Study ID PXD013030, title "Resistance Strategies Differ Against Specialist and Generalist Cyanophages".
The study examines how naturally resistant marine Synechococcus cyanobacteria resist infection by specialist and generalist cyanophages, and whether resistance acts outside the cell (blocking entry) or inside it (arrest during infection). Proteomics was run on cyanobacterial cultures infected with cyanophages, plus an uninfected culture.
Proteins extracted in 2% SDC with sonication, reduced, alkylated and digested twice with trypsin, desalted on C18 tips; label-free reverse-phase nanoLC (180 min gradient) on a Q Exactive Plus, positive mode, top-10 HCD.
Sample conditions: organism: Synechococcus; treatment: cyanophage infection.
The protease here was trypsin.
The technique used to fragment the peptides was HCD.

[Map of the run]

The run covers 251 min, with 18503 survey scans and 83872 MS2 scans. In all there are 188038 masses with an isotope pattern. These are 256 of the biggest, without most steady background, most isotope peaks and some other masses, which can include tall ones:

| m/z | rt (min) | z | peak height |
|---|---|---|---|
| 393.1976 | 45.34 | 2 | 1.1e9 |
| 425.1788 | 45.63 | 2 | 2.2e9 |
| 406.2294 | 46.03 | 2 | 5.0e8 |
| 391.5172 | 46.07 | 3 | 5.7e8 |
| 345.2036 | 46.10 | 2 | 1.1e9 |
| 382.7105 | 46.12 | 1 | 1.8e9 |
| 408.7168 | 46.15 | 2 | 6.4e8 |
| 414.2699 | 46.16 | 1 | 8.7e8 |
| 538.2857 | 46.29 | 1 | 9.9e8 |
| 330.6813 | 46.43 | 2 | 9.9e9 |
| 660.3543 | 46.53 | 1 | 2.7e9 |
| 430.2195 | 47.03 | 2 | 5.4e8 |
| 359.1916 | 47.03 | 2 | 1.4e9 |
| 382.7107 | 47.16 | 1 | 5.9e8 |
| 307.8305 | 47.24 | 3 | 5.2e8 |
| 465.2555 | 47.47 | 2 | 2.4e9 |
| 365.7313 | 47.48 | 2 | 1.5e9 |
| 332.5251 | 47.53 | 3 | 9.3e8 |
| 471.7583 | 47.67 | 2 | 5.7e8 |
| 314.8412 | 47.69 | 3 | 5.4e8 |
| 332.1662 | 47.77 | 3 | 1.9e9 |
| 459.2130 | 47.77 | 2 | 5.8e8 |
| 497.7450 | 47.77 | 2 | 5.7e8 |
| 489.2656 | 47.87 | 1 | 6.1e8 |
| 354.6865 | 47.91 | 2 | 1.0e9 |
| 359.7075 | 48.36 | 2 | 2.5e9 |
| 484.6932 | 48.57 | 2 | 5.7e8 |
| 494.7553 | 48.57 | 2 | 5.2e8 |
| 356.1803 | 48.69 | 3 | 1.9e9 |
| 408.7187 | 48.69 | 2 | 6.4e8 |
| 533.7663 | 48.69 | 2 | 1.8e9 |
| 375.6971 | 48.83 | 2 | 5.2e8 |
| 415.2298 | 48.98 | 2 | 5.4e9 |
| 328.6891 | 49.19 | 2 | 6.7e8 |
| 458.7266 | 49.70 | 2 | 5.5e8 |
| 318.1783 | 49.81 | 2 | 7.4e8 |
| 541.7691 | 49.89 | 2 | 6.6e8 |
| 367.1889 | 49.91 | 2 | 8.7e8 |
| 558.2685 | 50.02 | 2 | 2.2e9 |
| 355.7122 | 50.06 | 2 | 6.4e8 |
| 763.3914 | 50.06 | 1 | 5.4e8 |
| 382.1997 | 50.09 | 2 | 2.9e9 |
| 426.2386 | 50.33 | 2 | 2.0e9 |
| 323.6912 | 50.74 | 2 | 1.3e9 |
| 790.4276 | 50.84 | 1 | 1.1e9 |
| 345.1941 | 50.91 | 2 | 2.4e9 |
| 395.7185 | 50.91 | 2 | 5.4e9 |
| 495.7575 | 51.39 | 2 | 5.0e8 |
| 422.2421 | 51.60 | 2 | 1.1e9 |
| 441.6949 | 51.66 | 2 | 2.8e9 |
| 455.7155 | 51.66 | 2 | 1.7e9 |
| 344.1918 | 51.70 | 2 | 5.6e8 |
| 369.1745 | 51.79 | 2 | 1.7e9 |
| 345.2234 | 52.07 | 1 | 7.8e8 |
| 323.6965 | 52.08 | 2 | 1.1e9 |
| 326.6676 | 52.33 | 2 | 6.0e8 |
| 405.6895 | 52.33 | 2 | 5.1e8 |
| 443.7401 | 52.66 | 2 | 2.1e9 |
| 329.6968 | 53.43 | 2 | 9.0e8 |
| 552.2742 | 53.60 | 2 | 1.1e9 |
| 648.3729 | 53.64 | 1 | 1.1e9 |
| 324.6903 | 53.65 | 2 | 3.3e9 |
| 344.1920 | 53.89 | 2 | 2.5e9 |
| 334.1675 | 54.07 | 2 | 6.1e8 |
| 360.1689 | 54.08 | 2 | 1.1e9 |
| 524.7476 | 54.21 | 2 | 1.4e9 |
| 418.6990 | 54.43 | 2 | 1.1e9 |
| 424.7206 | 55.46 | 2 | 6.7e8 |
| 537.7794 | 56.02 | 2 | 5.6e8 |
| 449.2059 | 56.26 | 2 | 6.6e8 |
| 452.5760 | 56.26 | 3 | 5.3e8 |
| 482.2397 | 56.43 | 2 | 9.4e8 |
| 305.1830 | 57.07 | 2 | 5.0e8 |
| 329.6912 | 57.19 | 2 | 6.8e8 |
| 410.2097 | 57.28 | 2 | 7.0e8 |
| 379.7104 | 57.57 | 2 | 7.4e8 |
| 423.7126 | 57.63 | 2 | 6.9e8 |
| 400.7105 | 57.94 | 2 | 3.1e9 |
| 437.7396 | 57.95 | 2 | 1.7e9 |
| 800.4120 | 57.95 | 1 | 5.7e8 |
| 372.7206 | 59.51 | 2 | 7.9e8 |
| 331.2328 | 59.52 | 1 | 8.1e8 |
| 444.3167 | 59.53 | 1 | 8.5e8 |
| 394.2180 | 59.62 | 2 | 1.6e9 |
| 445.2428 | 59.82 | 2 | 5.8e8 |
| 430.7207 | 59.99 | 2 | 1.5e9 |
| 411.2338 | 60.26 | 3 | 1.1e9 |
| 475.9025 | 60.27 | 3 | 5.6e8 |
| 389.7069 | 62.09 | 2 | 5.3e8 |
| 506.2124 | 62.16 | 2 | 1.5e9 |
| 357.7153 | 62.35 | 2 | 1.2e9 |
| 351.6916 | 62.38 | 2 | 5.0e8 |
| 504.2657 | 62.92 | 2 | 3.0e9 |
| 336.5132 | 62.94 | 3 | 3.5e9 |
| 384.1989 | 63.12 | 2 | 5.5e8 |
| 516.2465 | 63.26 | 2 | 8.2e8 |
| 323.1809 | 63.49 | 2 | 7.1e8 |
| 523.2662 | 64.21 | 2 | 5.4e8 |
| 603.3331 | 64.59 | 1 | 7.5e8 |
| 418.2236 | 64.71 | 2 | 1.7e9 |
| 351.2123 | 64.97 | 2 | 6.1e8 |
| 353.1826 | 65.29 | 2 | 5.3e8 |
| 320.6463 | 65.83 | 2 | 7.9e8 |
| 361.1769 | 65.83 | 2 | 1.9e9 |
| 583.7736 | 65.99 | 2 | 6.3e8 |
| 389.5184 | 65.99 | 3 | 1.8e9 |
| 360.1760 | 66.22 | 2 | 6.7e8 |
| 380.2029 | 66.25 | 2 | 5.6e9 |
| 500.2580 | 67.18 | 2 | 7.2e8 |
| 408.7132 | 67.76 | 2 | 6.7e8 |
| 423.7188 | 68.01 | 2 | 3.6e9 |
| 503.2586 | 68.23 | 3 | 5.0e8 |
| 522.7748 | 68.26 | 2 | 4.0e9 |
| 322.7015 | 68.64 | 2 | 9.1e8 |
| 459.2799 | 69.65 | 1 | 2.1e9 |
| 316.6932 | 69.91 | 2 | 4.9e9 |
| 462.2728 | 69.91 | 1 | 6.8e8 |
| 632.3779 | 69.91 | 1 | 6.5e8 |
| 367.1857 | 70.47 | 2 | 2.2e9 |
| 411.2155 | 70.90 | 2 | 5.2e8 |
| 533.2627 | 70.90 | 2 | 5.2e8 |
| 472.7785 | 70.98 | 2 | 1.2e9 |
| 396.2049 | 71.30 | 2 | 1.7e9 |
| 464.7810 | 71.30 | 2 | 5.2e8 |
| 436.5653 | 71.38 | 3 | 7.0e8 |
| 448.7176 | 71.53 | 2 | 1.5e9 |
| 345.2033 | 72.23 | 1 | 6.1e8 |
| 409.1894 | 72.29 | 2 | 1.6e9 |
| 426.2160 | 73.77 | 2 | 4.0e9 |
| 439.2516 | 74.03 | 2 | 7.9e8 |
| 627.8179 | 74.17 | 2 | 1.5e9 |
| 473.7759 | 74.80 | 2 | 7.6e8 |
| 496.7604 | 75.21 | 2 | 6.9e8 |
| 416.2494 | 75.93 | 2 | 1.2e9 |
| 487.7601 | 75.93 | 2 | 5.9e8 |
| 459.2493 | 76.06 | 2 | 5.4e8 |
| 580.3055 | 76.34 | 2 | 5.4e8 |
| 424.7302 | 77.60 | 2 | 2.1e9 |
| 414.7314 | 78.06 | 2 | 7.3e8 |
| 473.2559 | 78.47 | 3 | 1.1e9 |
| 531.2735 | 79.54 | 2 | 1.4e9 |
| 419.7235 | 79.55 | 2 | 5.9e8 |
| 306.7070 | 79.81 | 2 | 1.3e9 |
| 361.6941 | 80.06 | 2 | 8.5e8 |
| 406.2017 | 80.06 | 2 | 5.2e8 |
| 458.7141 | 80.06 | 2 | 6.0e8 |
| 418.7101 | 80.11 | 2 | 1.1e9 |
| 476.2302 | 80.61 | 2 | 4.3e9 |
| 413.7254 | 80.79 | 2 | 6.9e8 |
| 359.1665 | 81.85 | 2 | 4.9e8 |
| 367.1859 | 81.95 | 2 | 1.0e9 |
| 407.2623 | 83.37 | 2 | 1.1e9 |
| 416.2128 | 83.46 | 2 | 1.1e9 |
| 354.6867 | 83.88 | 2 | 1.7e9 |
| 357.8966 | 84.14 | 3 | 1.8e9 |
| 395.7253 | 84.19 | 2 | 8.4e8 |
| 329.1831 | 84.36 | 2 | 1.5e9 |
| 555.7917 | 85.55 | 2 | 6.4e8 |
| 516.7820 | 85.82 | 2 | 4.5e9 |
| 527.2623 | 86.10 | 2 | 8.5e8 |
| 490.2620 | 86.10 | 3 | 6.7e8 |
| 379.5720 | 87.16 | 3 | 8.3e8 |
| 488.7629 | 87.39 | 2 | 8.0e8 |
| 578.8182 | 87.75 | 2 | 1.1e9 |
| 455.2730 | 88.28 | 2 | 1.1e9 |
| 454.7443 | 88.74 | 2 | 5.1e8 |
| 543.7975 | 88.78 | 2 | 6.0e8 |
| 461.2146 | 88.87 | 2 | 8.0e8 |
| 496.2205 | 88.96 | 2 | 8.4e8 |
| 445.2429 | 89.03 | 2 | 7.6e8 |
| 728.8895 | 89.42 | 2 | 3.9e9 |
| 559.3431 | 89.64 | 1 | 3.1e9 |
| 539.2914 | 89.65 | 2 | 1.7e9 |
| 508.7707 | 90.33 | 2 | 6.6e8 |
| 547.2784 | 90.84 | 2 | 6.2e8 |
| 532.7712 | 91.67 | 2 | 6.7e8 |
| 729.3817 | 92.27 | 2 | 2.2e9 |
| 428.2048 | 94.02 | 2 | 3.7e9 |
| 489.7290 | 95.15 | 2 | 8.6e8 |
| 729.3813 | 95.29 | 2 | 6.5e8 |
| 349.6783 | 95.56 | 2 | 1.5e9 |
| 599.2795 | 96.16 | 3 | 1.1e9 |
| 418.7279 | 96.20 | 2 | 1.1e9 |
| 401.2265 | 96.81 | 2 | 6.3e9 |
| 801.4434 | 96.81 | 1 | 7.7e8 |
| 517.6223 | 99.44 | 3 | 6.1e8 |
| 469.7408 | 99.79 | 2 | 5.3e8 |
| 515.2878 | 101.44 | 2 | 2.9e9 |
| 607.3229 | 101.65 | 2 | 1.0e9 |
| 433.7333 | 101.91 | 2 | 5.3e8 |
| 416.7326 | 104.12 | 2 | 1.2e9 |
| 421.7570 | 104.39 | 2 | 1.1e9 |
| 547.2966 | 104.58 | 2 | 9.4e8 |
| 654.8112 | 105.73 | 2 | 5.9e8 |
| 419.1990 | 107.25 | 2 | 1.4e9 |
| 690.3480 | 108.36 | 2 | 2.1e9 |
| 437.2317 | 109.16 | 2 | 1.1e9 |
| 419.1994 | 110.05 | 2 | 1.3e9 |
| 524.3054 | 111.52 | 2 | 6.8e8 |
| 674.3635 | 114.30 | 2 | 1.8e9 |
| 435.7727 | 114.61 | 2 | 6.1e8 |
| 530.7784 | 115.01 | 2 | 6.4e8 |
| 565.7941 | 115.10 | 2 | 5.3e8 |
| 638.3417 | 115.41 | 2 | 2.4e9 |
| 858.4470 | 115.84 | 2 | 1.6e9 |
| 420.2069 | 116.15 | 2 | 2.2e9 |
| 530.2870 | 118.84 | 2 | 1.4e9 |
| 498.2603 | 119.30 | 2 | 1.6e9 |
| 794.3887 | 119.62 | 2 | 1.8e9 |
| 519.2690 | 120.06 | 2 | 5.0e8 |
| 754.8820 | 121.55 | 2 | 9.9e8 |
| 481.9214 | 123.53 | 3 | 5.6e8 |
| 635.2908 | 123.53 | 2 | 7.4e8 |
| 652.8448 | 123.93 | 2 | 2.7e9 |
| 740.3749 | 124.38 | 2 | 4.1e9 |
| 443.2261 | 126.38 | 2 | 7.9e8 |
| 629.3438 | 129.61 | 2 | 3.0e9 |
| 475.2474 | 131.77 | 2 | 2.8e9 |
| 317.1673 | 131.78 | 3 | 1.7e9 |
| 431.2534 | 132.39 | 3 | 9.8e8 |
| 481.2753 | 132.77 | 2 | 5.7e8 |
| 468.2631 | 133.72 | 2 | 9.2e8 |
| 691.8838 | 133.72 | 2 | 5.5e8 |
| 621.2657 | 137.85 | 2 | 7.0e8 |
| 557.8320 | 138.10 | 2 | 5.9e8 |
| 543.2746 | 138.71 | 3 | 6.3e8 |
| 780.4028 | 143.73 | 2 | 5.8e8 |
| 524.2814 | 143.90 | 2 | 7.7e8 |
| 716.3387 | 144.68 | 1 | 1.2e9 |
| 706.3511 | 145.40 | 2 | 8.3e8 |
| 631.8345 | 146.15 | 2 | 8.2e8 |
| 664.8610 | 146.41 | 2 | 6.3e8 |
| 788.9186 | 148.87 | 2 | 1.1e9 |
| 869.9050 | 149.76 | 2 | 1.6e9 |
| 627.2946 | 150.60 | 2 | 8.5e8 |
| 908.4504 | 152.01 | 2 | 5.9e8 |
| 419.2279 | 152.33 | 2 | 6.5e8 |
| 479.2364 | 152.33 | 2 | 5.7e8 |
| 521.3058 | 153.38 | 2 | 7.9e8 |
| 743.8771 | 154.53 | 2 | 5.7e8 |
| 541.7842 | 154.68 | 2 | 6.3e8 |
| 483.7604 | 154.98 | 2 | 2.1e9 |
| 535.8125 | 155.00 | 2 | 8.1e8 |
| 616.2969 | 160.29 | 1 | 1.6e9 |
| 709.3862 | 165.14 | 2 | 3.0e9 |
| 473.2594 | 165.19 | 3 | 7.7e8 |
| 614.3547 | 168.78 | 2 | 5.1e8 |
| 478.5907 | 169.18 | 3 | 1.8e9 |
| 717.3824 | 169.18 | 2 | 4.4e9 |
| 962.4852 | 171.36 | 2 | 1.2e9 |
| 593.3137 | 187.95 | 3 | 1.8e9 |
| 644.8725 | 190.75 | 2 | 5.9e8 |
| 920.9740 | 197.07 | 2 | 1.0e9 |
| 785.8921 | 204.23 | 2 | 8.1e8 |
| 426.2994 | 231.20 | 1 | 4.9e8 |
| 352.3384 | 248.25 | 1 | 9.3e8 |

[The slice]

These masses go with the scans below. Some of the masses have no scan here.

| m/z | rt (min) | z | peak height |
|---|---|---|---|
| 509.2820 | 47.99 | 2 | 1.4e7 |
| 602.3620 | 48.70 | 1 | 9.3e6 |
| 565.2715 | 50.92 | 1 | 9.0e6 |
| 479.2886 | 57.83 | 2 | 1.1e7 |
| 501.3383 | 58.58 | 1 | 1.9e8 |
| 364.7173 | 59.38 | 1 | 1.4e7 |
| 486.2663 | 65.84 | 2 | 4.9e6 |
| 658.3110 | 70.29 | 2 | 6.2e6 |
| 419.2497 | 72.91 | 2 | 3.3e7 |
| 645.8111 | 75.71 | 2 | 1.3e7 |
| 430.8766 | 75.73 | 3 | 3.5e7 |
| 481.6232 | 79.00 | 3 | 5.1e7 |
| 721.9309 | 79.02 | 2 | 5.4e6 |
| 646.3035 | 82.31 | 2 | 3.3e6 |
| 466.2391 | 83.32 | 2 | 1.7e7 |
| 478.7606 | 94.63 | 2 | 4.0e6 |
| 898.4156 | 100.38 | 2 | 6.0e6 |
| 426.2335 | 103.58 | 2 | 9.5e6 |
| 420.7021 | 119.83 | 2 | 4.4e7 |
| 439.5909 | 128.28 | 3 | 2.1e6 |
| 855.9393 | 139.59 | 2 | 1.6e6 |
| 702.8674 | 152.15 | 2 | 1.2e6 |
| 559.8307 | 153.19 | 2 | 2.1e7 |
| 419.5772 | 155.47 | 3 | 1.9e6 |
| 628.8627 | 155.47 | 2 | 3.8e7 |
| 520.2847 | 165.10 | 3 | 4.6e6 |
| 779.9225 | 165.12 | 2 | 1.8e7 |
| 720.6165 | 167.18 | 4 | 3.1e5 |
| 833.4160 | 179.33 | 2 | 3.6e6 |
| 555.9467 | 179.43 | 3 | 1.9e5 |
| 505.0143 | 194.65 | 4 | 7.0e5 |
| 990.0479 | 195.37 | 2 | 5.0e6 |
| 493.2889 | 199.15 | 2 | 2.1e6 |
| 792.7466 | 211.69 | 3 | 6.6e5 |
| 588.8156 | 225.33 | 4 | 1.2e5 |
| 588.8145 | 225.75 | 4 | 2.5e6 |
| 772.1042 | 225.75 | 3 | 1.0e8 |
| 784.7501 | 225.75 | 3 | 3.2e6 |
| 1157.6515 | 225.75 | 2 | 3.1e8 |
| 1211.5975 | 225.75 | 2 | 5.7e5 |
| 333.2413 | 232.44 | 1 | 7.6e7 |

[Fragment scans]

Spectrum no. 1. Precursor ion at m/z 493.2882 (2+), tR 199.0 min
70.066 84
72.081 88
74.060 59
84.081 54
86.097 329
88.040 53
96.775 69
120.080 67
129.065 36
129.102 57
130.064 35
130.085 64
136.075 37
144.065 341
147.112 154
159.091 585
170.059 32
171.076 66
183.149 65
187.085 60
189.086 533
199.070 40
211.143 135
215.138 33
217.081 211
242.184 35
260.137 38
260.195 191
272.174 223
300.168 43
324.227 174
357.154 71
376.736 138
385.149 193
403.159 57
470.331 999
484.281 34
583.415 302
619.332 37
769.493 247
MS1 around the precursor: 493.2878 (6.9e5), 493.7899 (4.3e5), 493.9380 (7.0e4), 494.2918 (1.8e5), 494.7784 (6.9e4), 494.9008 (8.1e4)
Interpreted peaks: {"imm. P": 70.066, "imm. T": 74.060, "imm. K-NH3": 84.081, "imm. L/I": 86.097, "a1": 88.040, "y1-H2O": 129.102, "y1-NH3": 130.085, "y1": 147.112, "imm. W": 159.091, "internal-IP-CO": 183.149, "a2": 189.086, "b2-H2O": 199.070, "internal-IP": 211.143, "b2": 217.081, "y2-H2O": 242.184, "y2": 260.195, "internal-WI-CO": 272.174, "internal-WI": 300.168, "internal-IPL": 324.227, "y6-NH3²⁺": 376.736, "b3-H2O": 385.149, "b3": 403.159, "y4": 470.331, "precursor-H2O²⁺": 484.281, "y5": 583.415, "y6": 769.493}
Plausible peptides: {"DTWIPLLK": 0.99}

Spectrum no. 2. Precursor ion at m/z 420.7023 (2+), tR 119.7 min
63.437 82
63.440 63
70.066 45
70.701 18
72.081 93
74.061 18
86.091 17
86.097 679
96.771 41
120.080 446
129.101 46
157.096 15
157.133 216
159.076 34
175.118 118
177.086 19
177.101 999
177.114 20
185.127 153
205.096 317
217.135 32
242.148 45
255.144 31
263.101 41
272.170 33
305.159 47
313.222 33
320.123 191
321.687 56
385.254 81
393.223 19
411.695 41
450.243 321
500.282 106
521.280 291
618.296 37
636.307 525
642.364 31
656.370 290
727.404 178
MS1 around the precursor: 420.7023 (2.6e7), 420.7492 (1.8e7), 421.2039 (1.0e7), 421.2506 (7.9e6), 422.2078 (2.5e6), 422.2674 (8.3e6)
Interpreted peaks: {"imm. F": 120.080, "y1": 175.118, "a2": 177.101, "b2": 205.096, "internal-FD": 263.101, "y2-NH3": 305.159, "b3": 320.123, "y3": 393.223, "precursor-H2O²⁺": 411.695, "y4": 450.243, "y5": 521.280, "y6-H2O": 618.296, "y6": 636.307}
Plausible peptides: {"GFDAGAFR": 0.99}
Apparently also in the isolation window: IAGVDIPR/2 at m/z 420.75, with b2 185.127, b3 242.148, y2 272.170, y3 385.254, y4 500.282, y6 656.370, y7 727.404

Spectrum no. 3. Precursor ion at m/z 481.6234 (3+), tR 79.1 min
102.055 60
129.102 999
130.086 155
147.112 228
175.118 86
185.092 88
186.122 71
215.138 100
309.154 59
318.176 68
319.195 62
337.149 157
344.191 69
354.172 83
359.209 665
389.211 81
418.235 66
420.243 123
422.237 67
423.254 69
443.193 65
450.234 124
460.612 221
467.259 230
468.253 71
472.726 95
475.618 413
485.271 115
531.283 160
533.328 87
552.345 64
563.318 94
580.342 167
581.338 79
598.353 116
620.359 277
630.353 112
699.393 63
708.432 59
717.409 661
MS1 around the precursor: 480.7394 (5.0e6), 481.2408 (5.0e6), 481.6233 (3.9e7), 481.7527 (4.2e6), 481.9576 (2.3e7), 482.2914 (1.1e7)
Interpreted peaks: {"imm. E": 102.055, "y1-H2O": 129.102, "y1-NH3": 130.086, "y1": 147.112, "internal-PS": 185.092, "internal-GK": 186.122, "internal-IT": 215.138, "y3": 319.195, "a3": 344.191, "b3-H2O": 354.172, "y7²⁺": 359.209, "y4": 420.243, "y8²⁺": 423.254, "b4-H2O": 467.259, "precursor-H2O³⁺": 475.618, "b4": 485.271, "y5": 533.328, "b5-H2O": 580.342, "b5": 598.353, "y6": 620.359, "y7-H2O": 699.393, "b6-H2O": 708.432, "y7": 717.409}
Plausible peptides: {"[+57.0215]-EGKLLKPSITTAK": 0.35, "EGK[+57.0215]LLKPSITTAK": 0.35, "E[+57.0215]GKLLKPSITTAK": 0.05}
The site of the modification is ambiguous.

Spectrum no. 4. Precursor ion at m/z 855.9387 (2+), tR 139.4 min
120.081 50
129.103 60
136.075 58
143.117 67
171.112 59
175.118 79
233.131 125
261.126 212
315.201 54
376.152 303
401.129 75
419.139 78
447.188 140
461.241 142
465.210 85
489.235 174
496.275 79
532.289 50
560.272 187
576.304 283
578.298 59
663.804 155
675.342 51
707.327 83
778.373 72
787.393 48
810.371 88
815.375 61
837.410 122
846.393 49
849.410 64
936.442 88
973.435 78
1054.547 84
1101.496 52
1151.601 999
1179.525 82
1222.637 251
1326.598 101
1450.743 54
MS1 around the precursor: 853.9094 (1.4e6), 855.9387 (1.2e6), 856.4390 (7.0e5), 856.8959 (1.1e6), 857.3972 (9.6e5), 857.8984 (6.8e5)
Interpreted peaks: {"y1-H2O": 129.103, "internal-AV-CO": 143.117, "internal-AV": 171.112, "a2": 233.131, "b2": 261.126, "y3": 315.201, "b3": 376.152, "a4": 461.241, "b4": 489.235, "b5-CH4SO": 496.275, "b5": 560.272, "y12²⁺": 576.304, "y8": 787.393, "y11": 1054.547, "y12": 1151.601, "y13": 1222.637, "y15": 1450.743}
Plausible peptides: {"M[+15.9949]LDIAPPAVSANAEPAK": 0.90}

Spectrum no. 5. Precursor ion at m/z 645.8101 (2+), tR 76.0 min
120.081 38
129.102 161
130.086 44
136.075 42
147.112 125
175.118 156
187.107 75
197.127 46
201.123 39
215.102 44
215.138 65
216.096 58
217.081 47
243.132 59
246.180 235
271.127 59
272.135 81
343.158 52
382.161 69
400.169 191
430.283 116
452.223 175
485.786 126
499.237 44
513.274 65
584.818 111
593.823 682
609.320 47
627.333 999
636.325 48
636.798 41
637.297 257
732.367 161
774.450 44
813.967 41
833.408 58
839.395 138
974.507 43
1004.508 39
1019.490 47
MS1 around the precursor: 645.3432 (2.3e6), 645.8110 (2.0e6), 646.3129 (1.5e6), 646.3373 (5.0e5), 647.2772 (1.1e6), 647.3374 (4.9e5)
Interpreted peaks: {"imm. Y": 136.075, "y1": 175.118, "b2": 272.135, "y3": 452.223, "b4": 513.274, "precursor-H2O²⁺": 636.798, "precursor-NH3²⁺": 637.297, "b7": 839.395, "y8": 1019.490}
Plausible peptides: {"RDQLPNDNYR": 0.90}

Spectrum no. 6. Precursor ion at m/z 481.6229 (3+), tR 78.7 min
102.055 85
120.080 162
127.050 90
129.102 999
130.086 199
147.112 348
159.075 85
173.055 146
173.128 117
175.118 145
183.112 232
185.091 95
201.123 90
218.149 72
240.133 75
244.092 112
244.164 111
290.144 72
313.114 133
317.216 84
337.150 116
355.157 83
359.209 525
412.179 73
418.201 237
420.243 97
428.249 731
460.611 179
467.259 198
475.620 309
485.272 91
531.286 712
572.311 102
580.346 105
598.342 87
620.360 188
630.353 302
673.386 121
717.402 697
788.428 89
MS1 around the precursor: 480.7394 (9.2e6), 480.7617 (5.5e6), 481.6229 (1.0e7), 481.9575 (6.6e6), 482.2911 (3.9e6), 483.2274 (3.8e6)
Interpreted peaks: {"imm. E": 102.055, "y1-H2O": 129.102, "y1-NH3": 130.086, "y1": 147.112, "a1": 159.075, "y2-NH3": 201.123, "y2": 218.149, "b2": 244.092, "b3-NH3": 355.157, "y7²⁺": 359.209, "y4": 420.243, "b4-H2O": 467.259, "precursor-H2O³⁺": 475.620, "b4": 485.272, "b5-H2O": 580.346, "y6": 620.360}
Plausible peptides: {"[+57.0215]-EGKLLKPSITTAK": 0.65, "E[+57.0215]GKLLKPSITTAK": 0.05}
The site of the modification is ambiguous.

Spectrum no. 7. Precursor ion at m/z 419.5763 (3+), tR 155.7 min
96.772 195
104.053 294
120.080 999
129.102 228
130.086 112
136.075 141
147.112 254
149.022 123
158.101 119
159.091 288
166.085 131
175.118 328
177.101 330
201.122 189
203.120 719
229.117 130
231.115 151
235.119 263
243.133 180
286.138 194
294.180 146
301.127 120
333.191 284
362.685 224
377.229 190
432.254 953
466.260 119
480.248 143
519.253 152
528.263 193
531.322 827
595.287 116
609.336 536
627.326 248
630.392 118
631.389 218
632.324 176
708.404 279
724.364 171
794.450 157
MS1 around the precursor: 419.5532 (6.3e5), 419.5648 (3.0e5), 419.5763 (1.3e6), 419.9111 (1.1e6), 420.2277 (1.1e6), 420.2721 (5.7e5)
Interpreted peaks: {"y1": 175.118, "b2": 243.133, "internal-EVG": 286.138, "y4": 432.254, "b5": 528.263, "y5": 531.322, "b6": 627.326, "y6": 630.392}
Plausible peptides: {"LEVGEVVVGTVR": 0.99}

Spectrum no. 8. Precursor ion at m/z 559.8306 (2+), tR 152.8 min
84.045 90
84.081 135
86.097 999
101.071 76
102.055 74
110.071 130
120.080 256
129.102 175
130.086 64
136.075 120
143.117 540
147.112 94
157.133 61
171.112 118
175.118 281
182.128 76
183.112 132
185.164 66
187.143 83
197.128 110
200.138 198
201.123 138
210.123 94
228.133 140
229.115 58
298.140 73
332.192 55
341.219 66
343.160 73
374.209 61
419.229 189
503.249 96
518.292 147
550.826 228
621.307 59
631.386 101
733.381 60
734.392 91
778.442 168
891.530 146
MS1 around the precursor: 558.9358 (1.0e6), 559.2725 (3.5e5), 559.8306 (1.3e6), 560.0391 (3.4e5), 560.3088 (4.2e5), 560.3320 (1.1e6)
Interpreted peaks: {"imm. Q-NH3": 84.045, "imm. K-NH3": 84.081, "imm. L/I": 86.097, "a1": 101.071, "imm. F": 120.080, "y1-H2O": 129.102, "y1-NH3": 130.086, "y1": 147.112, "a2": 200.138, "b2-H2O": 210.123, "b2": 228.133, "y4": 332.192, "b3": 341.219, "y5": 419.229, "y6": 518.292, "precursor-H2O²⁺": 550.826, "y7": 631.386, "y8": 778.442, "y9": 891.530}
Plausible peptides: {"QVIFLVSGAGK": 0.99}

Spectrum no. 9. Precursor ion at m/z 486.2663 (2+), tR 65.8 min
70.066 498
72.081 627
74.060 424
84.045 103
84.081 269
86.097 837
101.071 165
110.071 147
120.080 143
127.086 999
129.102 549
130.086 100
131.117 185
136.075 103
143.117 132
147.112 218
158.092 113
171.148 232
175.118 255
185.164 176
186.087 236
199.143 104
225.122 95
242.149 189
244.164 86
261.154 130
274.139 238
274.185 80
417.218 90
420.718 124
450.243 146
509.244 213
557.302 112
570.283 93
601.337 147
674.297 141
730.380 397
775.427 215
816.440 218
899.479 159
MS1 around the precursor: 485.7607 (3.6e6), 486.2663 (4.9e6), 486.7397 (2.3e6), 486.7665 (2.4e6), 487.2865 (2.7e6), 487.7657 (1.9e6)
Interpreted peaks: {"imm. E-H2O": 84.045, "imm. L/I": 86.097, "imm. Q": 101.071, "y1-NH3": 158.092, "y1": 175.118, "b2-NH3": 225.122, "b2": 242.149, "y3": 417.218, "y7-H2O²⁺": 420.718, "y5": 601.337, "y6": 730.380}
Plausible peptides: {"LQEAINQR": 0.99}

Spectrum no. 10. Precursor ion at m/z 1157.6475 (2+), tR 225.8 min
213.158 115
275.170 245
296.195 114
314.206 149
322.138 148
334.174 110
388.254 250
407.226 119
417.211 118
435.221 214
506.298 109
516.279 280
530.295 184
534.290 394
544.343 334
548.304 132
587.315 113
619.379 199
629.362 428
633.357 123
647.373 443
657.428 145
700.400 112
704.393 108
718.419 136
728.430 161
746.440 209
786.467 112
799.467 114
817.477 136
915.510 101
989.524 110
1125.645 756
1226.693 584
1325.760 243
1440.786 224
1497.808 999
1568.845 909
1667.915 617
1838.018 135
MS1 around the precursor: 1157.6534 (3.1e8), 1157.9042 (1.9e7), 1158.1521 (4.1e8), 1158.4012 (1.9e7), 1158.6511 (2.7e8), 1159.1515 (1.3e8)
Interpreted peaks: {"b2": 213.158, "y3": 275.170, "b3-H2O": 296.195, "b3": 314.206, "internal-TYG": 322.138, "internal-YGI": 334.174, "y4": 388.254, "internal-TYGI": 435.221, "a5": 506.298, "b5-H2O": 516.279, "b5": 534.290, "y6": 544.343, "a6": 619.379, "b6-H2O": 629.362, "b6": 647.373, "y7": 657.428, "b7-H2O": 728.430, "b7": 746.440, "y8": 786.467, "b8-H2O": 799.467, "b8": 817.477, "y9": 915.510, "b10": 989.524, "y11": 1125.645, "y12": 1226.693, "y13": 1325.760, "y14": 1440.786, "y15": 1497.808, "y16": 1568.845, "y17": 1667.915, "y19": 1838.018}
Plausible peptides: {"LVTYGIVAGDVTPIEEIGVIGAK": 0.99}

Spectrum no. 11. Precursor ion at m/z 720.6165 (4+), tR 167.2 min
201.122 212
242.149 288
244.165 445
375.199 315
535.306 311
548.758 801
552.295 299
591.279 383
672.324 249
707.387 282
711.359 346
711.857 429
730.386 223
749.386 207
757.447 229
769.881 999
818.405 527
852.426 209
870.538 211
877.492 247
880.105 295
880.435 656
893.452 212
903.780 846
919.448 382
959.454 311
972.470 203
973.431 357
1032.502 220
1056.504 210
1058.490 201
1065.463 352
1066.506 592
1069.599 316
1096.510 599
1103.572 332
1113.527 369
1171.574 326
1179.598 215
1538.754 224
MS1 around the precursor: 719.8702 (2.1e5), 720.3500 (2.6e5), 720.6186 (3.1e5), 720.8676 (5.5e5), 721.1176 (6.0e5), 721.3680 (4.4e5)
Interpreted peaks: none made
Plausible peptides: no confident match

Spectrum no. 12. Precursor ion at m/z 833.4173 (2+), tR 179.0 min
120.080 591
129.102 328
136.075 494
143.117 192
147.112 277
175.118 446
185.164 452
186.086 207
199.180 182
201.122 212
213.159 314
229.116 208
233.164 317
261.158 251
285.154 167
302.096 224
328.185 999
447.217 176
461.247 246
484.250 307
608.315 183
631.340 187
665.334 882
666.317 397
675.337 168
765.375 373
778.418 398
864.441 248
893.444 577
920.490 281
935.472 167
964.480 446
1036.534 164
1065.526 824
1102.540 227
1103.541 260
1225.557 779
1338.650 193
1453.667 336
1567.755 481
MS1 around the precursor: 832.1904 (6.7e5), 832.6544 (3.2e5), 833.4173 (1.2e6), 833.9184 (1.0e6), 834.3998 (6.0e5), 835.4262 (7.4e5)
Interpreted peaks: {"imm. F": 120.080, "y1": 175.118, "a2": 185.164, "internal-LD-CO": 201.122, "b2": 213.159, "internal-LD": 229.116, "b3": 328.185, "y4": 461.247, "y5": 608.315, "y6": 665.334, "y7": 778.418, "y8": 893.444, "y9": 964.480, "y10": 1065.526, "y11": 1225.557, "y12": 1338.650, "y13": 1453.667}
Plausible peptides: {"VLDLC[+57.0215]TADIGFSAQR": 0.99}

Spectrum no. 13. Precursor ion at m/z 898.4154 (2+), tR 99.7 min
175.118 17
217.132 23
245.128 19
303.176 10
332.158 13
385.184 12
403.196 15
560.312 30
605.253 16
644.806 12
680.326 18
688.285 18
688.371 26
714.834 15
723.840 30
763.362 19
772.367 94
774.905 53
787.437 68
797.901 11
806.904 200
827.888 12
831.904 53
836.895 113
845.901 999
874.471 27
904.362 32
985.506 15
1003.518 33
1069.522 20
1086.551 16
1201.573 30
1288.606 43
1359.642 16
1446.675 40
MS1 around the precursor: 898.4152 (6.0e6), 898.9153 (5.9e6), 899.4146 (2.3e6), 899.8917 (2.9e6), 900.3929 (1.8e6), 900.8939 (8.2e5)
Interpreted peaks: none made
Plausible peptides: unidentified

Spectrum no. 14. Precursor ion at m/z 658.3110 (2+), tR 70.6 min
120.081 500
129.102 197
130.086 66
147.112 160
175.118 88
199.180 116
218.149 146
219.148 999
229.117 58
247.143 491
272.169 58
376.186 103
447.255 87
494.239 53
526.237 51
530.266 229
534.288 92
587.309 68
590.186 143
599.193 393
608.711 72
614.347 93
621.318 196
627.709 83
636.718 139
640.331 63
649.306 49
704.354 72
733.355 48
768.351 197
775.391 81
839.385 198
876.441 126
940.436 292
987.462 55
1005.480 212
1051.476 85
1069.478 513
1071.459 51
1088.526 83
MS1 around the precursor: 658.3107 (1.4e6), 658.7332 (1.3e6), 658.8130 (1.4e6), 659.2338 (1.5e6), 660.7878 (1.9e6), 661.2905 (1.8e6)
Interpreted peaks: {"imm. F": 120.081, "y1-H2O": 129.102, "y1-NH3": 130.086, "y1": 147.112, "a2": 219.148, "internal-VE": 229.117, "b2": 247.143, "b3": 376.186, "y5": 447.255, "y11-H2O²⁺": 526.237, "y6": 534.288, "y7": 621.318, "precursor-H2O²⁺": 649.306, "y8-CH4SO": 704.354, "y8": 768.351, "y9-CH4SO": 775.391, "y9": 839.385, "y10-CH4SO": 876.441, "y10": 940.436, "y11-CH4SO": 1005.480, "y11-H2O": 1051.476, "y11": 1069.478}
Plausible peptides: {"FVETAM[+15.9949]SSGGSVK": 0.99}

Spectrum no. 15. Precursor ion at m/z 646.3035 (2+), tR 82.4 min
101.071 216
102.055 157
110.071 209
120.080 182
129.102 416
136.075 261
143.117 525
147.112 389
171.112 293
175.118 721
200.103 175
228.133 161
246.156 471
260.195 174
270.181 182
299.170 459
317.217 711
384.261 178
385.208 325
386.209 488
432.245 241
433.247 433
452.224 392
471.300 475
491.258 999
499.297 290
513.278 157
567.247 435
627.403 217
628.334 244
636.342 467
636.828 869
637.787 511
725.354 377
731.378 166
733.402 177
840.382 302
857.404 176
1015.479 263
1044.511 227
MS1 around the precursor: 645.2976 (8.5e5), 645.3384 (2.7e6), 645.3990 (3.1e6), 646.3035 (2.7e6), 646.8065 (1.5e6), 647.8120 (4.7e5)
Against scan 5, the neutral mass is about 0.99 Da heavier. Shared peaks include that scan's b4, y1 and y3. Shifted by that mass: that scan's b7 to 840.382.
Interpreted peaks: {"imm. Q": 101.071, "imm. Y": 136.075, "y1": 175.118, "y3": 452.224, "b4": 513.278, "y4": 567.247, "precursor-NH3²⁺": 637.787, "b6": 725.354, "b7": 840.382}
Plausible peptides: {"RDQLPN[+0.9840]DNYR": 0.65}

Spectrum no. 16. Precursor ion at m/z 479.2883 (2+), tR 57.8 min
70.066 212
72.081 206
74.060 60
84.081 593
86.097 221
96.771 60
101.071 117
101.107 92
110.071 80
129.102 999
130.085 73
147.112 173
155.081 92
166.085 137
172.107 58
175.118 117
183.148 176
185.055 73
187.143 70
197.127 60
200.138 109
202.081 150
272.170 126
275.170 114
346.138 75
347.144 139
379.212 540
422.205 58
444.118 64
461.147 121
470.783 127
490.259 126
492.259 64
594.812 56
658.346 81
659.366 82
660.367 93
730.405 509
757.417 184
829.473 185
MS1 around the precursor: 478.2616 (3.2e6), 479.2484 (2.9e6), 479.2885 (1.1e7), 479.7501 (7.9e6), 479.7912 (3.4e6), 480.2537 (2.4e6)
Interpreted peaks: {"imm. V": 72.081, "imm. K-NH3": 84.081, "a1": 101.107, "y1-H2O": 129.102, "y1-NH3": 130.085, "y1": 147.112, "y2-H2O": 200.138, "y3": 275.170, "y7": 659.366, "y8": 730.405, "y9": 829.473}
Plausible peptides: {"KVAVDAVGAK": 0.99}

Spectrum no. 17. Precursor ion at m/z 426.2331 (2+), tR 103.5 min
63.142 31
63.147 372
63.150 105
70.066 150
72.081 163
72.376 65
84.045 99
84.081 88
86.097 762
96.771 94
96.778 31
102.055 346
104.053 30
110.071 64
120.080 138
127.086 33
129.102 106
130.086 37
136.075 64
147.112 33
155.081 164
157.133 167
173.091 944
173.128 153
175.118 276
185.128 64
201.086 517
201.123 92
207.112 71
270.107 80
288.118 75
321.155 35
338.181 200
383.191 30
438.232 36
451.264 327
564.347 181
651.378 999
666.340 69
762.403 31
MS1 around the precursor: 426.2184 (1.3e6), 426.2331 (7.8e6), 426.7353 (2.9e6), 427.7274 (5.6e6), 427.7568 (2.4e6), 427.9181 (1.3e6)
Interpreted peaks: {"imm. E-H2O": 84.045, "imm. L/I": 86.097, "imm. E": 102.055, "imm. Y": 136.075, "a2": 173.091, "internal-SL-CO": 173.128, "y1": 175.118, "b2": 201.086, "internal-SL": 201.123, "b3-H2O": 270.107, "b3": 288.118, "y2-NH3": 321.155, "y2": 338.181, "b4-H2O": 383.191, "y3": 451.264, "y4": 564.347, "y5": 651.378, "y6-H2O": 762.403}
Plausible peptides: {"AESLLYR": 0.99}

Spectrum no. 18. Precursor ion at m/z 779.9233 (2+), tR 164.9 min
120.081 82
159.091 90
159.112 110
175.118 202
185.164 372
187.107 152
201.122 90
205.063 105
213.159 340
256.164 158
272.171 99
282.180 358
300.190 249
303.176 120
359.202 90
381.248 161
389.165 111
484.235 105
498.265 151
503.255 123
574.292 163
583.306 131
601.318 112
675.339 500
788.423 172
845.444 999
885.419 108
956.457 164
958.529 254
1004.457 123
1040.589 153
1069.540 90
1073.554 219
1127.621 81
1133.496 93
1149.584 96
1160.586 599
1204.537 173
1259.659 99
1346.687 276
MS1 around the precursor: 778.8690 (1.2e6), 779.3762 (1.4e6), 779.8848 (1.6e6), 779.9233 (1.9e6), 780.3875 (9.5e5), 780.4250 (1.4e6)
Interpreted peaks: {"internal-SV-CO": 159.112, "y1": 175.118, "a2": 185.164, "internal-SV": 187.107, "internal-LS": 201.122, "b2": 213.159, "b3-H2O": 282.180, "b3": 300.190, "y2": 303.176, "b4-H2O": 381.248, "internal-SVSD": 389.165, "y4": 503.255, "y5": 574.292, "b6-H2O": 583.306, "b6": 601.318, "y6": 675.339, "y7": 788.423, "y8": 845.444, "y9": 958.529, "y10": 1073.554, "b12": 1127.621, "y11": 1160.586, "y12": 1259.659, "y13": 1346.687}
Plausible peptides: {"VLSVSDIGITAAEQR": 0.99}

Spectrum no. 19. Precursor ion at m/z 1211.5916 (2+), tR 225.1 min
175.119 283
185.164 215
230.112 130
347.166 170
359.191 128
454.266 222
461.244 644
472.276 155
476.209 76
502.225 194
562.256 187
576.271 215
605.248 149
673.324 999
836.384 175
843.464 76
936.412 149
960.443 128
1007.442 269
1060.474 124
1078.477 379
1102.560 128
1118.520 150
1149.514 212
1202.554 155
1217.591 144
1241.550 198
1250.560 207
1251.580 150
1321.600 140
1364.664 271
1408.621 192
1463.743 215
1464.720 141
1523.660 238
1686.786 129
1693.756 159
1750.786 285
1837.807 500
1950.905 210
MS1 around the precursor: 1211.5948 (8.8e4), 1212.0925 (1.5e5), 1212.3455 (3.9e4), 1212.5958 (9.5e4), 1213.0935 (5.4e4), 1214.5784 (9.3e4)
Interpreted peaks: {"y1": 175.119, "y3": 347.166, "b4": 359.191, "b5-H2O": 454.266, "b5": 472.276, "y4": 476.209, "y5": 605.248, "y8": 936.412, "y9": 1007.442, "y10-H2O": 1060.474, "y10": 1078.477, "y11": 1149.514, "y12": 1250.560, "y13": 1321.600, "y14": 1408.621, "y15": 1523.660, "y18-CH4SO": 1686.786, "y17": 1693.756, "y18": 1750.786, "y19": 1837.807, "y20": 1950.905}
Plausible peptides: {"TSVALLSGGLDSATAAAM[+15.9949]ALEEGDR": 0.99}

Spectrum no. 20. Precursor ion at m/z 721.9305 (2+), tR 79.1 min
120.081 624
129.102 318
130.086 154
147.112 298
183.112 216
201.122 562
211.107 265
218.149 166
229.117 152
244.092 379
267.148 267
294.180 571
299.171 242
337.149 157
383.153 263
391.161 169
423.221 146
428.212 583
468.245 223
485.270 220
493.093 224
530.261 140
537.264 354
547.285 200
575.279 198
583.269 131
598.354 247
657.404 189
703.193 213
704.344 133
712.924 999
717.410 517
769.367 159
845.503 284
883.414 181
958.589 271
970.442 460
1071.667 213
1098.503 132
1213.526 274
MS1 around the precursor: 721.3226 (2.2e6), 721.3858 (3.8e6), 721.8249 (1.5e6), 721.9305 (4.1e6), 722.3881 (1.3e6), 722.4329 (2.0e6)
Interpreted peaks: {"y1-H2O": 129.102, "y1-NH3": 130.086, "y1": 147.112, "y2-NH3": 201.122, "y2": 218.149, "b2": 244.092, "b4-NH3": 468.245, "b4": 485.270, "b5": 598.354, "precursor-H2O²⁺": 712.924, "y7": 717.410, "y8": 845.503, "y9": 958.589, "y10": 1071.667}
Plausible peptides: {"[+57.0215]-EGKLLKPSITTAK": 0.60, "EGK[+57.0215]LLKPSITTAK": 0.10}
The site of the modification is ambiguous.

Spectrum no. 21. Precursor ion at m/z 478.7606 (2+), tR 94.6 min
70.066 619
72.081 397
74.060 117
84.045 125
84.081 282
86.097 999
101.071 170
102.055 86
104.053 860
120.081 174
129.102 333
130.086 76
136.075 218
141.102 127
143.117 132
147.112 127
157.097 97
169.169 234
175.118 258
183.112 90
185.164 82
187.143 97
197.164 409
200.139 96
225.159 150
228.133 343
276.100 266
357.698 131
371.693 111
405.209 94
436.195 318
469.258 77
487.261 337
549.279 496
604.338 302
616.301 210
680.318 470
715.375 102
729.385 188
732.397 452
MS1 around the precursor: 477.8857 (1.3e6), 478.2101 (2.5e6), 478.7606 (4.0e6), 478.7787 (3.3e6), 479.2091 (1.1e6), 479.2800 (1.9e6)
Interpreted peaks: {"imm. P": 70.066, "imm. E-H2O": 84.045, "imm. L/I": 86.097, "imm. E": 102.055, "y1": 175.118, "a2": 200.139, "b2": 228.133, "y5": 487.261, "y6": 616.301, "y7": 729.385}
Plausible peptides: {"LNLEGPSAR": 0.99}

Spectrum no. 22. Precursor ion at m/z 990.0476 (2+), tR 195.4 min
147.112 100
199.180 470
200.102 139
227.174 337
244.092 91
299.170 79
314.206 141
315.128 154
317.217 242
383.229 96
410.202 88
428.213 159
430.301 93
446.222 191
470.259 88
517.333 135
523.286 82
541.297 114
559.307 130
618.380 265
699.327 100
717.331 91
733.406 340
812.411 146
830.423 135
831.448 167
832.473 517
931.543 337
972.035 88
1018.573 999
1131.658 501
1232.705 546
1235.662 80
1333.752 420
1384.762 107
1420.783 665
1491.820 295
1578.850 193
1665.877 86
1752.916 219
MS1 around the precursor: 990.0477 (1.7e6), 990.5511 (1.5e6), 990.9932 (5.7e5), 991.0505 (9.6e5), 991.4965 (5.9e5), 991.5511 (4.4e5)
Interpreted peaks: {"y1": 147.112, "a2": 199.180, "b2": 227.174, "b3": 314.206, "y3": 317.217, "b4-H2O": 383.229, "y4": 430.301, "b5-H2O": 470.259, "y5": 517.333, "b6-H2O": 541.297, "b6": 559.307, "y6": 618.380, "y7": 733.406, "b9-H2O": 830.423, "y8": 832.473, "y9": 931.543, "y10": 1018.573, "y11": 1131.658, "y12": 1232.705, "y13": 1333.752, "y14": 1420.783, "y15": 1491.820, "y16": 1578.850, "y17": 1665.877, "y18": 1752.916}
Plausible peptides: {"LISSSASTTLSVVDTSIGIK": 0.99}

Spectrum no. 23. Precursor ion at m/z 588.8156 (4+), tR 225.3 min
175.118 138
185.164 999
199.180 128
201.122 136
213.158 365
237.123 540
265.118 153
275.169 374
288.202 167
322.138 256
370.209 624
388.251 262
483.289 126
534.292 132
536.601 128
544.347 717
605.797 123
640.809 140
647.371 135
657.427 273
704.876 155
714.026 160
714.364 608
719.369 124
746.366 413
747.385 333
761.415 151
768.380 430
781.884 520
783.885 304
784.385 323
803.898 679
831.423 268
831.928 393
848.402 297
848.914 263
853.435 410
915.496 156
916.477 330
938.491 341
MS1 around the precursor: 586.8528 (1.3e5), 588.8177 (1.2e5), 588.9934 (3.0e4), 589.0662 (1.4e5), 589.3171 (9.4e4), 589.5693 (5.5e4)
Interpreted peaks: {"a2": 185.164, "y2-NH3": 201.122, "b2": 213.158, "internal-TY-CO": 237.123, "internal-TY": 265.118, "y3": 275.169, "internal-TYG": 322.138, "y4": 388.251, "b5": 534.292, "y6": 544.347, "b6": 647.371, "y7": 657.427, "y15²⁺": 768.380, "y16²⁺": 803.898, "y17²⁺": 853.435, "y9": 915.496, "y19²⁺": 938.491}
Plausible peptides: {"LVTYGIVAGDVTPIEEIGVIGAK with a potassium ion in place of a proton (+37.956 Da) (unlocalised)": 0.40}

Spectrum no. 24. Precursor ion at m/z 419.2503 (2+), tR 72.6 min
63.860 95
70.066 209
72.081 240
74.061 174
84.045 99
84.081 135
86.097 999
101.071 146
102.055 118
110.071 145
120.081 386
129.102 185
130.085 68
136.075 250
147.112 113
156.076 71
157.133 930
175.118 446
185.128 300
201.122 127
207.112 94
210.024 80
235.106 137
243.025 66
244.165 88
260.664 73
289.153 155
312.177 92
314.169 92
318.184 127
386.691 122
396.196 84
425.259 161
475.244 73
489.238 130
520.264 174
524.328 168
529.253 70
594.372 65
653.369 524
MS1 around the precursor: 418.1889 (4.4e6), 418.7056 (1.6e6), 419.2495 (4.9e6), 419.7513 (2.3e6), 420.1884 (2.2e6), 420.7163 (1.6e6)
Interpreted peaks: {"imm. V": 72.081, "imm. E-H2O": 84.045, "imm. L/I": 86.097, "imm. E": 102.055, "imm. H": 110.071, "a2": 157.133, "y1": 175.118, "b2": 185.128, "y2": 312.177, "b3": 314.169, "y5-H2O²⁺": 318.184, "y3": 425.259, "y4": 524.328, "y5": 653.369}
Plausible peptides: {"AIEVIHR": 0.99}

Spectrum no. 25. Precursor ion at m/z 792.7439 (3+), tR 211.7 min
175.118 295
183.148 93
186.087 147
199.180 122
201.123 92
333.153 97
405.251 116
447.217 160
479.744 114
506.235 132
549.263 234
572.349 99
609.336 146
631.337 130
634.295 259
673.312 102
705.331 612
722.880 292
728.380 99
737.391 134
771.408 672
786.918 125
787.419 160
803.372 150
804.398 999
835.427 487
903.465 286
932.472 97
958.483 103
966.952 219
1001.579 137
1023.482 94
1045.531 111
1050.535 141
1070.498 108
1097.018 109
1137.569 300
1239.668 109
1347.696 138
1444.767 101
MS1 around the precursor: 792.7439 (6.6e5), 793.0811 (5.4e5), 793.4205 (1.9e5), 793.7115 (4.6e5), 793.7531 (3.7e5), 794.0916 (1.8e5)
Interpreted peaks: {"y1": 175.118, "internal-IS": 201.123, "internal-PPPI": 405.251, "y4": 506.235, "internal-PPQPE": 549.263, "b6": 609.336, "y5": 634.295, "y6": 705.331, "y13²⁺": 722.880, "b14-H2O²⁺": 728.380, "b14²⁺": 737.391, "y14²⁺": 771.408, "b15²⁺": 786.918, "b15²⁺ M+1": 787.419, "y7": 804.398, "b8": 835.427, "y8": 903.465, "b9": 932.472, "y19²⁺": 1045.531, "y9": 1050.535, "y10": 1137.569, "b12": 1239.668, "y12": 1347.696, "y13": 1444.767}
Plausible peptides: {"SAKPPQPEPPPISFVVAQMAER": 0.90}

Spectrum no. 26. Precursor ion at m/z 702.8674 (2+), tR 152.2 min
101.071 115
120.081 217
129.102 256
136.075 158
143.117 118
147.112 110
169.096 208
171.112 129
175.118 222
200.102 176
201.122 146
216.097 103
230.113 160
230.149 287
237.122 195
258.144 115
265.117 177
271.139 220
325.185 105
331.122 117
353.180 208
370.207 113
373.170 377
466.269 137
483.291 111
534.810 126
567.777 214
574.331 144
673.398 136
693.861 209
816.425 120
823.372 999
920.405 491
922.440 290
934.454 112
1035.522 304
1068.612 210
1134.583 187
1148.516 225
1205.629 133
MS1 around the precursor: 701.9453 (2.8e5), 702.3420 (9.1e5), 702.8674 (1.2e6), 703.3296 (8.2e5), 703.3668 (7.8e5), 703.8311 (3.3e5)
Interpreted peaks: {"a1": 101.071, "imm. Y": 136.075, "internal-AV-CO": 143.117, "internal-AV": 171.112, "y1": 175.118, "b2": 200.102, "b3": 271.139, "b4-NH3": 353.180, "b4": 370.207, "b5": 483.291, "precursor-H2O²⁺": 693.861, "y6": 823.372, "y7": 922.440, "y8": 1035.522, "y9": 1134.583, "y10": 1205.629}
Plausible peptides: {"QAAVLVPYVEC[+57.0215]R": 0.99}

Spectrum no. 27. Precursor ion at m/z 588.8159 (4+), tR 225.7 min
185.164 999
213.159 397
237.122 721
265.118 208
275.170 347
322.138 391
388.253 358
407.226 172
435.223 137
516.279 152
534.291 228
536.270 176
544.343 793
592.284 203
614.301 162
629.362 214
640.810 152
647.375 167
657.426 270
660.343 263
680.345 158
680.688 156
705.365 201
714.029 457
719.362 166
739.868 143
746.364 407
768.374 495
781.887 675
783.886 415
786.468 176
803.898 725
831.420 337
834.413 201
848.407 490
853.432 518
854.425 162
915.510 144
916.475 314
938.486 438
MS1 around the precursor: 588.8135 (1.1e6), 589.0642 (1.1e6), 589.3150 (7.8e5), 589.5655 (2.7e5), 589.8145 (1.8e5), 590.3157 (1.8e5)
Relative to scan 10, the neutral mass is about 37.95 Da heavier. Recurring here: scan 10's b5, b6, y3, y4, y6, y7, y8 and y9.
Interpreted peaks: {"a2": 185.164, "b2": 213.159, "internal-TY-CO": 237.122, "internal-TY": 265.118, "y3": 275.170, "internal-TYG": 322.138, "y4": 388.253, "internal-TYGI": 435.223, "b5-H2O": 516.279, "b5": 534.291, "y6": 544.343, "b6-H2O": 629.362, "b6": 647.375, "y7": 657.426, "y14²⁺": 739.868, "y8": 786.468, "y16²⁺": 803.898, "y17²⁺": 853.432, "y9": 915.510, "y19²⁺": 938.486}
Plausible peptides: {"LVTYGIVAGDVTPIEEIGVIGAK plus a potassium ion in place of a proton (+37.956 Da), site not determined": 0.90}

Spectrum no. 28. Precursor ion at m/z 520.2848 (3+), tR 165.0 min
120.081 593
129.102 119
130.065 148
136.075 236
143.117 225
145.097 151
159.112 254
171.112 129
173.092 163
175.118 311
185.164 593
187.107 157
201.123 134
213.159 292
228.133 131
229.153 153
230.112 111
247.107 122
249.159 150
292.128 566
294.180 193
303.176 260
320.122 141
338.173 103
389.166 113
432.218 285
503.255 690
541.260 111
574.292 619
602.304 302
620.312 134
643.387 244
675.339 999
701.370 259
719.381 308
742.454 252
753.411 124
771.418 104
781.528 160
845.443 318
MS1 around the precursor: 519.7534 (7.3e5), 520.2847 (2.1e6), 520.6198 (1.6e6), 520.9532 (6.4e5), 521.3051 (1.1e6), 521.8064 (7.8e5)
The same neutral mass as scan 18, at another charge and at about the same time. Shared peaks include that scan's b2, y1, y2, y4, y5, y6 and y8.
Interpreted peaks: {"internal-IG-CO": 143.117, "internal-TA-CO": 145.097, "internal-SV-CO": 159.112, "internal-IG": 171.112, "internal-TA": 173.092, "y1": 175.118, "a2": 185.164, "internal-SV": 187.107, "internal-LS": 201.123, "b2": 213.159, "y2": 303.176, "y6²⁺": 338.173, "internal-SVSD": 389.166, "y3": 432.218, "y4": 503.255, "y5": 574.292, "y6": 675.339, "b8-H2O": 753.411, "b8": 771.418, "y8": 845.443}
Plausible peptides: {"VLSVSDIGITAAEQR": 0.99}

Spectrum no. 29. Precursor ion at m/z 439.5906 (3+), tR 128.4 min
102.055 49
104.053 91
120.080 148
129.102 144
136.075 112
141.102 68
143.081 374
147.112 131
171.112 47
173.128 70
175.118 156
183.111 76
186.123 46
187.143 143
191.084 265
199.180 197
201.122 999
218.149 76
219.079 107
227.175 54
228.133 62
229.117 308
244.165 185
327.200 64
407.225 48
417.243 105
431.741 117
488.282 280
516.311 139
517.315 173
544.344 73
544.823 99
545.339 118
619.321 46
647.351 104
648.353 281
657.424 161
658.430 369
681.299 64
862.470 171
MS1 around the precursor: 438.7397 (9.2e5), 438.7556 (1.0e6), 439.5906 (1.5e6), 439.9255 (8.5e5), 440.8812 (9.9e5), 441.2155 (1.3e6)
Interpreted peaks: {"y1-H2O": 129.102, "imm. Y": 136.075, "y1": 147.112, "a2": 201.122, "b2": 229.117, "y2": 244.165, "y3": 407.225, "y7²⁺": 431.741, "y8²⁺": 488.282, "y9²⁺": 544.823, "y7": 862.470}
Plausible peptides: {"DLILGNK[+57.0215]VYPK": 0.70}

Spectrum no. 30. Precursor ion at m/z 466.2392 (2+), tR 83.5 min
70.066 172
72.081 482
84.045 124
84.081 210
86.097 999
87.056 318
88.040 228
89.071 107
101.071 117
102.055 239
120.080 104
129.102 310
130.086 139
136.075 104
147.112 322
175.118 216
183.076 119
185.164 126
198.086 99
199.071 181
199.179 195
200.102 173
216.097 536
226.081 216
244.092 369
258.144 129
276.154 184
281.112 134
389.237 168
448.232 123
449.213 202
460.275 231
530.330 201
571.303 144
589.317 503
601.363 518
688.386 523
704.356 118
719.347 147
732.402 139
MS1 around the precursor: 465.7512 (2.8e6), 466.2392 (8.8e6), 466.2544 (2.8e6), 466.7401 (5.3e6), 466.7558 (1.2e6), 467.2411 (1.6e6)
Interpreted peaks: {"imm. V": 72.081, "imm. E-H2O": 84.045, "imm. K-NH3": 84.081, "imm. L/I": 86.097, "a1": 87.056, "imm. E": 102.055, "y1-H2O": 129.102, "y1-NH3": 130.086, "y1": 147.112, "a2": 216.097, "b2-H2O": 226.081, "b2": 244.092, "y2-H2O": 258.144, "y2": 276.154, "y3": 389.237, "y4": 460.275, "y5-H2O": 571.303, "y5": 589.317, "y6": 688.386}
Plausible peptides: {"NEVEALEK": 0.99}

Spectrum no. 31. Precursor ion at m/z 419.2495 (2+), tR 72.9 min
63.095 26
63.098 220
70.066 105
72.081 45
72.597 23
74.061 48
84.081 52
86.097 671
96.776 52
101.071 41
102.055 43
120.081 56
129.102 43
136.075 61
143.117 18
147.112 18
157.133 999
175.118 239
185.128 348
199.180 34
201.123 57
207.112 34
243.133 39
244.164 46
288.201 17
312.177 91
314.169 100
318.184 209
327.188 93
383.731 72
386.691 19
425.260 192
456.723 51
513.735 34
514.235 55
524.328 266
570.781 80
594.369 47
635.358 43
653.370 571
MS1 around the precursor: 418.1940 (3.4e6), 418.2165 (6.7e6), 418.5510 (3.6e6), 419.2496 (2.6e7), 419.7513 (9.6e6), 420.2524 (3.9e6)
The same precursor as scan 24 and at about the same time. Shared peaks include scan 24's b2, b3, y1, y2, y3, y4 and y5.
Interpreted peaks: {"imm. V": 72.081, "imm. L/I": 86.097, "imm. E": 102.055, "a2": 157.133, "y1": 175.118, "b2": 185.128, "internal-IE": 243.133, "y2": 312.177, "b3": 314.169, "y5-H2O²⁺": 318.184, "y5²⁺": 327.188, "y6²⁺": 383.731, "y3": 425.260, "y4": 524.328, "y5-H2O": 635.358, "y5": 653.370}
Plausible peptides: {"AIEVIHR": 0.99}

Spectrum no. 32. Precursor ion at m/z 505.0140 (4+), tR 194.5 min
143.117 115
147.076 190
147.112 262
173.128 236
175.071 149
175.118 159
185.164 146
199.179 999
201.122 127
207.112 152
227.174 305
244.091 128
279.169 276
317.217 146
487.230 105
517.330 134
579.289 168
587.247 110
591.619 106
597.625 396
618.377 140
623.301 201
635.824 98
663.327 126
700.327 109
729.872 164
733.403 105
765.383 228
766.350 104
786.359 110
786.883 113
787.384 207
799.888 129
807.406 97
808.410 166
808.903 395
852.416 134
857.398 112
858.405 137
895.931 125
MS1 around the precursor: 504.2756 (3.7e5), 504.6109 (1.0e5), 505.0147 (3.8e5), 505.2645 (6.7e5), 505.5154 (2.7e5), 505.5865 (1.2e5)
Compared with scan 22, this peptide measures about 37.95 Da heavier. Recurring here: scan 22's b2, y1, y3, y5 and y6.
Interpreted peaks: {"internal-SS-CO": 147.076, "y1": 147.112, "internal-IS-CO": 173.128, "internal-SS": 175.071, "a2": 199.179, "internal-IS": 201.122, "b2": 227.174, "y3": 317.217, "y5": 517.330, "y6": 618.377, "y12²⁺": 635.824, "y14²⁺": 729.872, "y15²⁺": 765.383, "y16-H2O²⁺": 799.888, "y16²⁺": 808.903, "y17²⁺": 852.416, "y18²⁺": 895.931}
Plausible peptides: {"LISSSASTTLSVVDTSIGIK + a calcium ion in place of two protons (+37.947 Da) (site open)": 0.90}

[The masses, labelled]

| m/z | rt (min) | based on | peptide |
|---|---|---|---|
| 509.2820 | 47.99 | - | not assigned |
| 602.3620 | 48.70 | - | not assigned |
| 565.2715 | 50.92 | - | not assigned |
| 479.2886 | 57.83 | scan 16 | KVAVDAVGAK |
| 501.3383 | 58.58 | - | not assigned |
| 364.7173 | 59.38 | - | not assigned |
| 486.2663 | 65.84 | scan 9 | LQEAINQR |
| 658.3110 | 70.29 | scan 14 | FVETAM[+15.9949]SSGGSVK |
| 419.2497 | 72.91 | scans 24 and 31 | AIEVIHR |
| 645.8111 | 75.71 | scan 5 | RDQLPNDNYR |
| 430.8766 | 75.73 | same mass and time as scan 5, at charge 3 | RDQLPNDNYR |
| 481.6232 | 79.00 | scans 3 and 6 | [+57.0215]-EGKLLKPSITTAK (uncertain) |
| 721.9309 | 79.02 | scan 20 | [+57.0215]-EGKLLKPSITTAK (uncertain) |
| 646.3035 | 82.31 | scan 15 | RDQLPN[+0.9840]DNYR (uncertain) |
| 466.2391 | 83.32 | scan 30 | NEVEALEK |
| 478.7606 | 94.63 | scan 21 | LNLEGPSAR |
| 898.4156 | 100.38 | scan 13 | not assigned |
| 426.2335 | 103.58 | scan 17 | AESLLYR |
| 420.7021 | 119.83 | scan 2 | GFDAGAFR |
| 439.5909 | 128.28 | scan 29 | DLILGNK[+57.0215]VYPK (uncertain) |
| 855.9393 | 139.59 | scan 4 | M[+15.9949]LDIAPPAVSANAEPAK |
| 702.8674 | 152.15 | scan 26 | QAAVLVPYVEC[+57.0215]R |
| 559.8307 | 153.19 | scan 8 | QVIFLVSGAGK |
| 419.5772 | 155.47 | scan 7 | LEVGEVVVGTVR |
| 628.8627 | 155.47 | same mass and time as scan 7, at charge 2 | LEVGEVVVGTVR |
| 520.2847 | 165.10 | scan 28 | VLSVSDIGITAAEQR |
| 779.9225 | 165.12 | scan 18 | VLSVSDIGITAAEQR |
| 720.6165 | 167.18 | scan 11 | not assigned |
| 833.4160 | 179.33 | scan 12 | VLDLC[+57.0215]TADIGFSAQR |
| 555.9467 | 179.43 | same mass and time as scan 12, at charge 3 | VLDLC[+57.0215]TADIGFSAQR |
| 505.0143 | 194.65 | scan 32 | LISSSASTTLSVVDTSIGIK, carrying a calcium ion in place of two protons (+37.947 Da) at an undetermined site |
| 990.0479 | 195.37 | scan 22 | LISSSASTTLSVVDTSIGIK |
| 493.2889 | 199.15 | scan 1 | DTWIPLLK |
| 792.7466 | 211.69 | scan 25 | SAKPPQPEPPPISFVVAQMAER |
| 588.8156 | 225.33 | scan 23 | LVTYGIVAGDVTPIEEIGVIGAK, carrying a potassium ion in place of a proton (+37.956 Da) at an undetermined site (only a guess) |
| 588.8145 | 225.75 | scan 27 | LVTYGIVAGDVTPIEEIGVIGAK plus a potassium ion in place of a proton (+37.956 Da), site not determined |
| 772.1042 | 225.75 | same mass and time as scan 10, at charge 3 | LVTYGIVAGDVTPIEEIGVIGAK |
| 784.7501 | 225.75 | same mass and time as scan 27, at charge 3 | LVTYGIVAGDVTPIEEIGVIGAK with a potassium ion in place of a proton (+37.956 Da); the site is not settled |
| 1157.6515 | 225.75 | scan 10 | LVTYGIVAGDVTPIEEIGVIGAK |
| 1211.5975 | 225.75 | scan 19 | TSVALLSGGLDSATAAAM[+15.9949]ALEEGDR |
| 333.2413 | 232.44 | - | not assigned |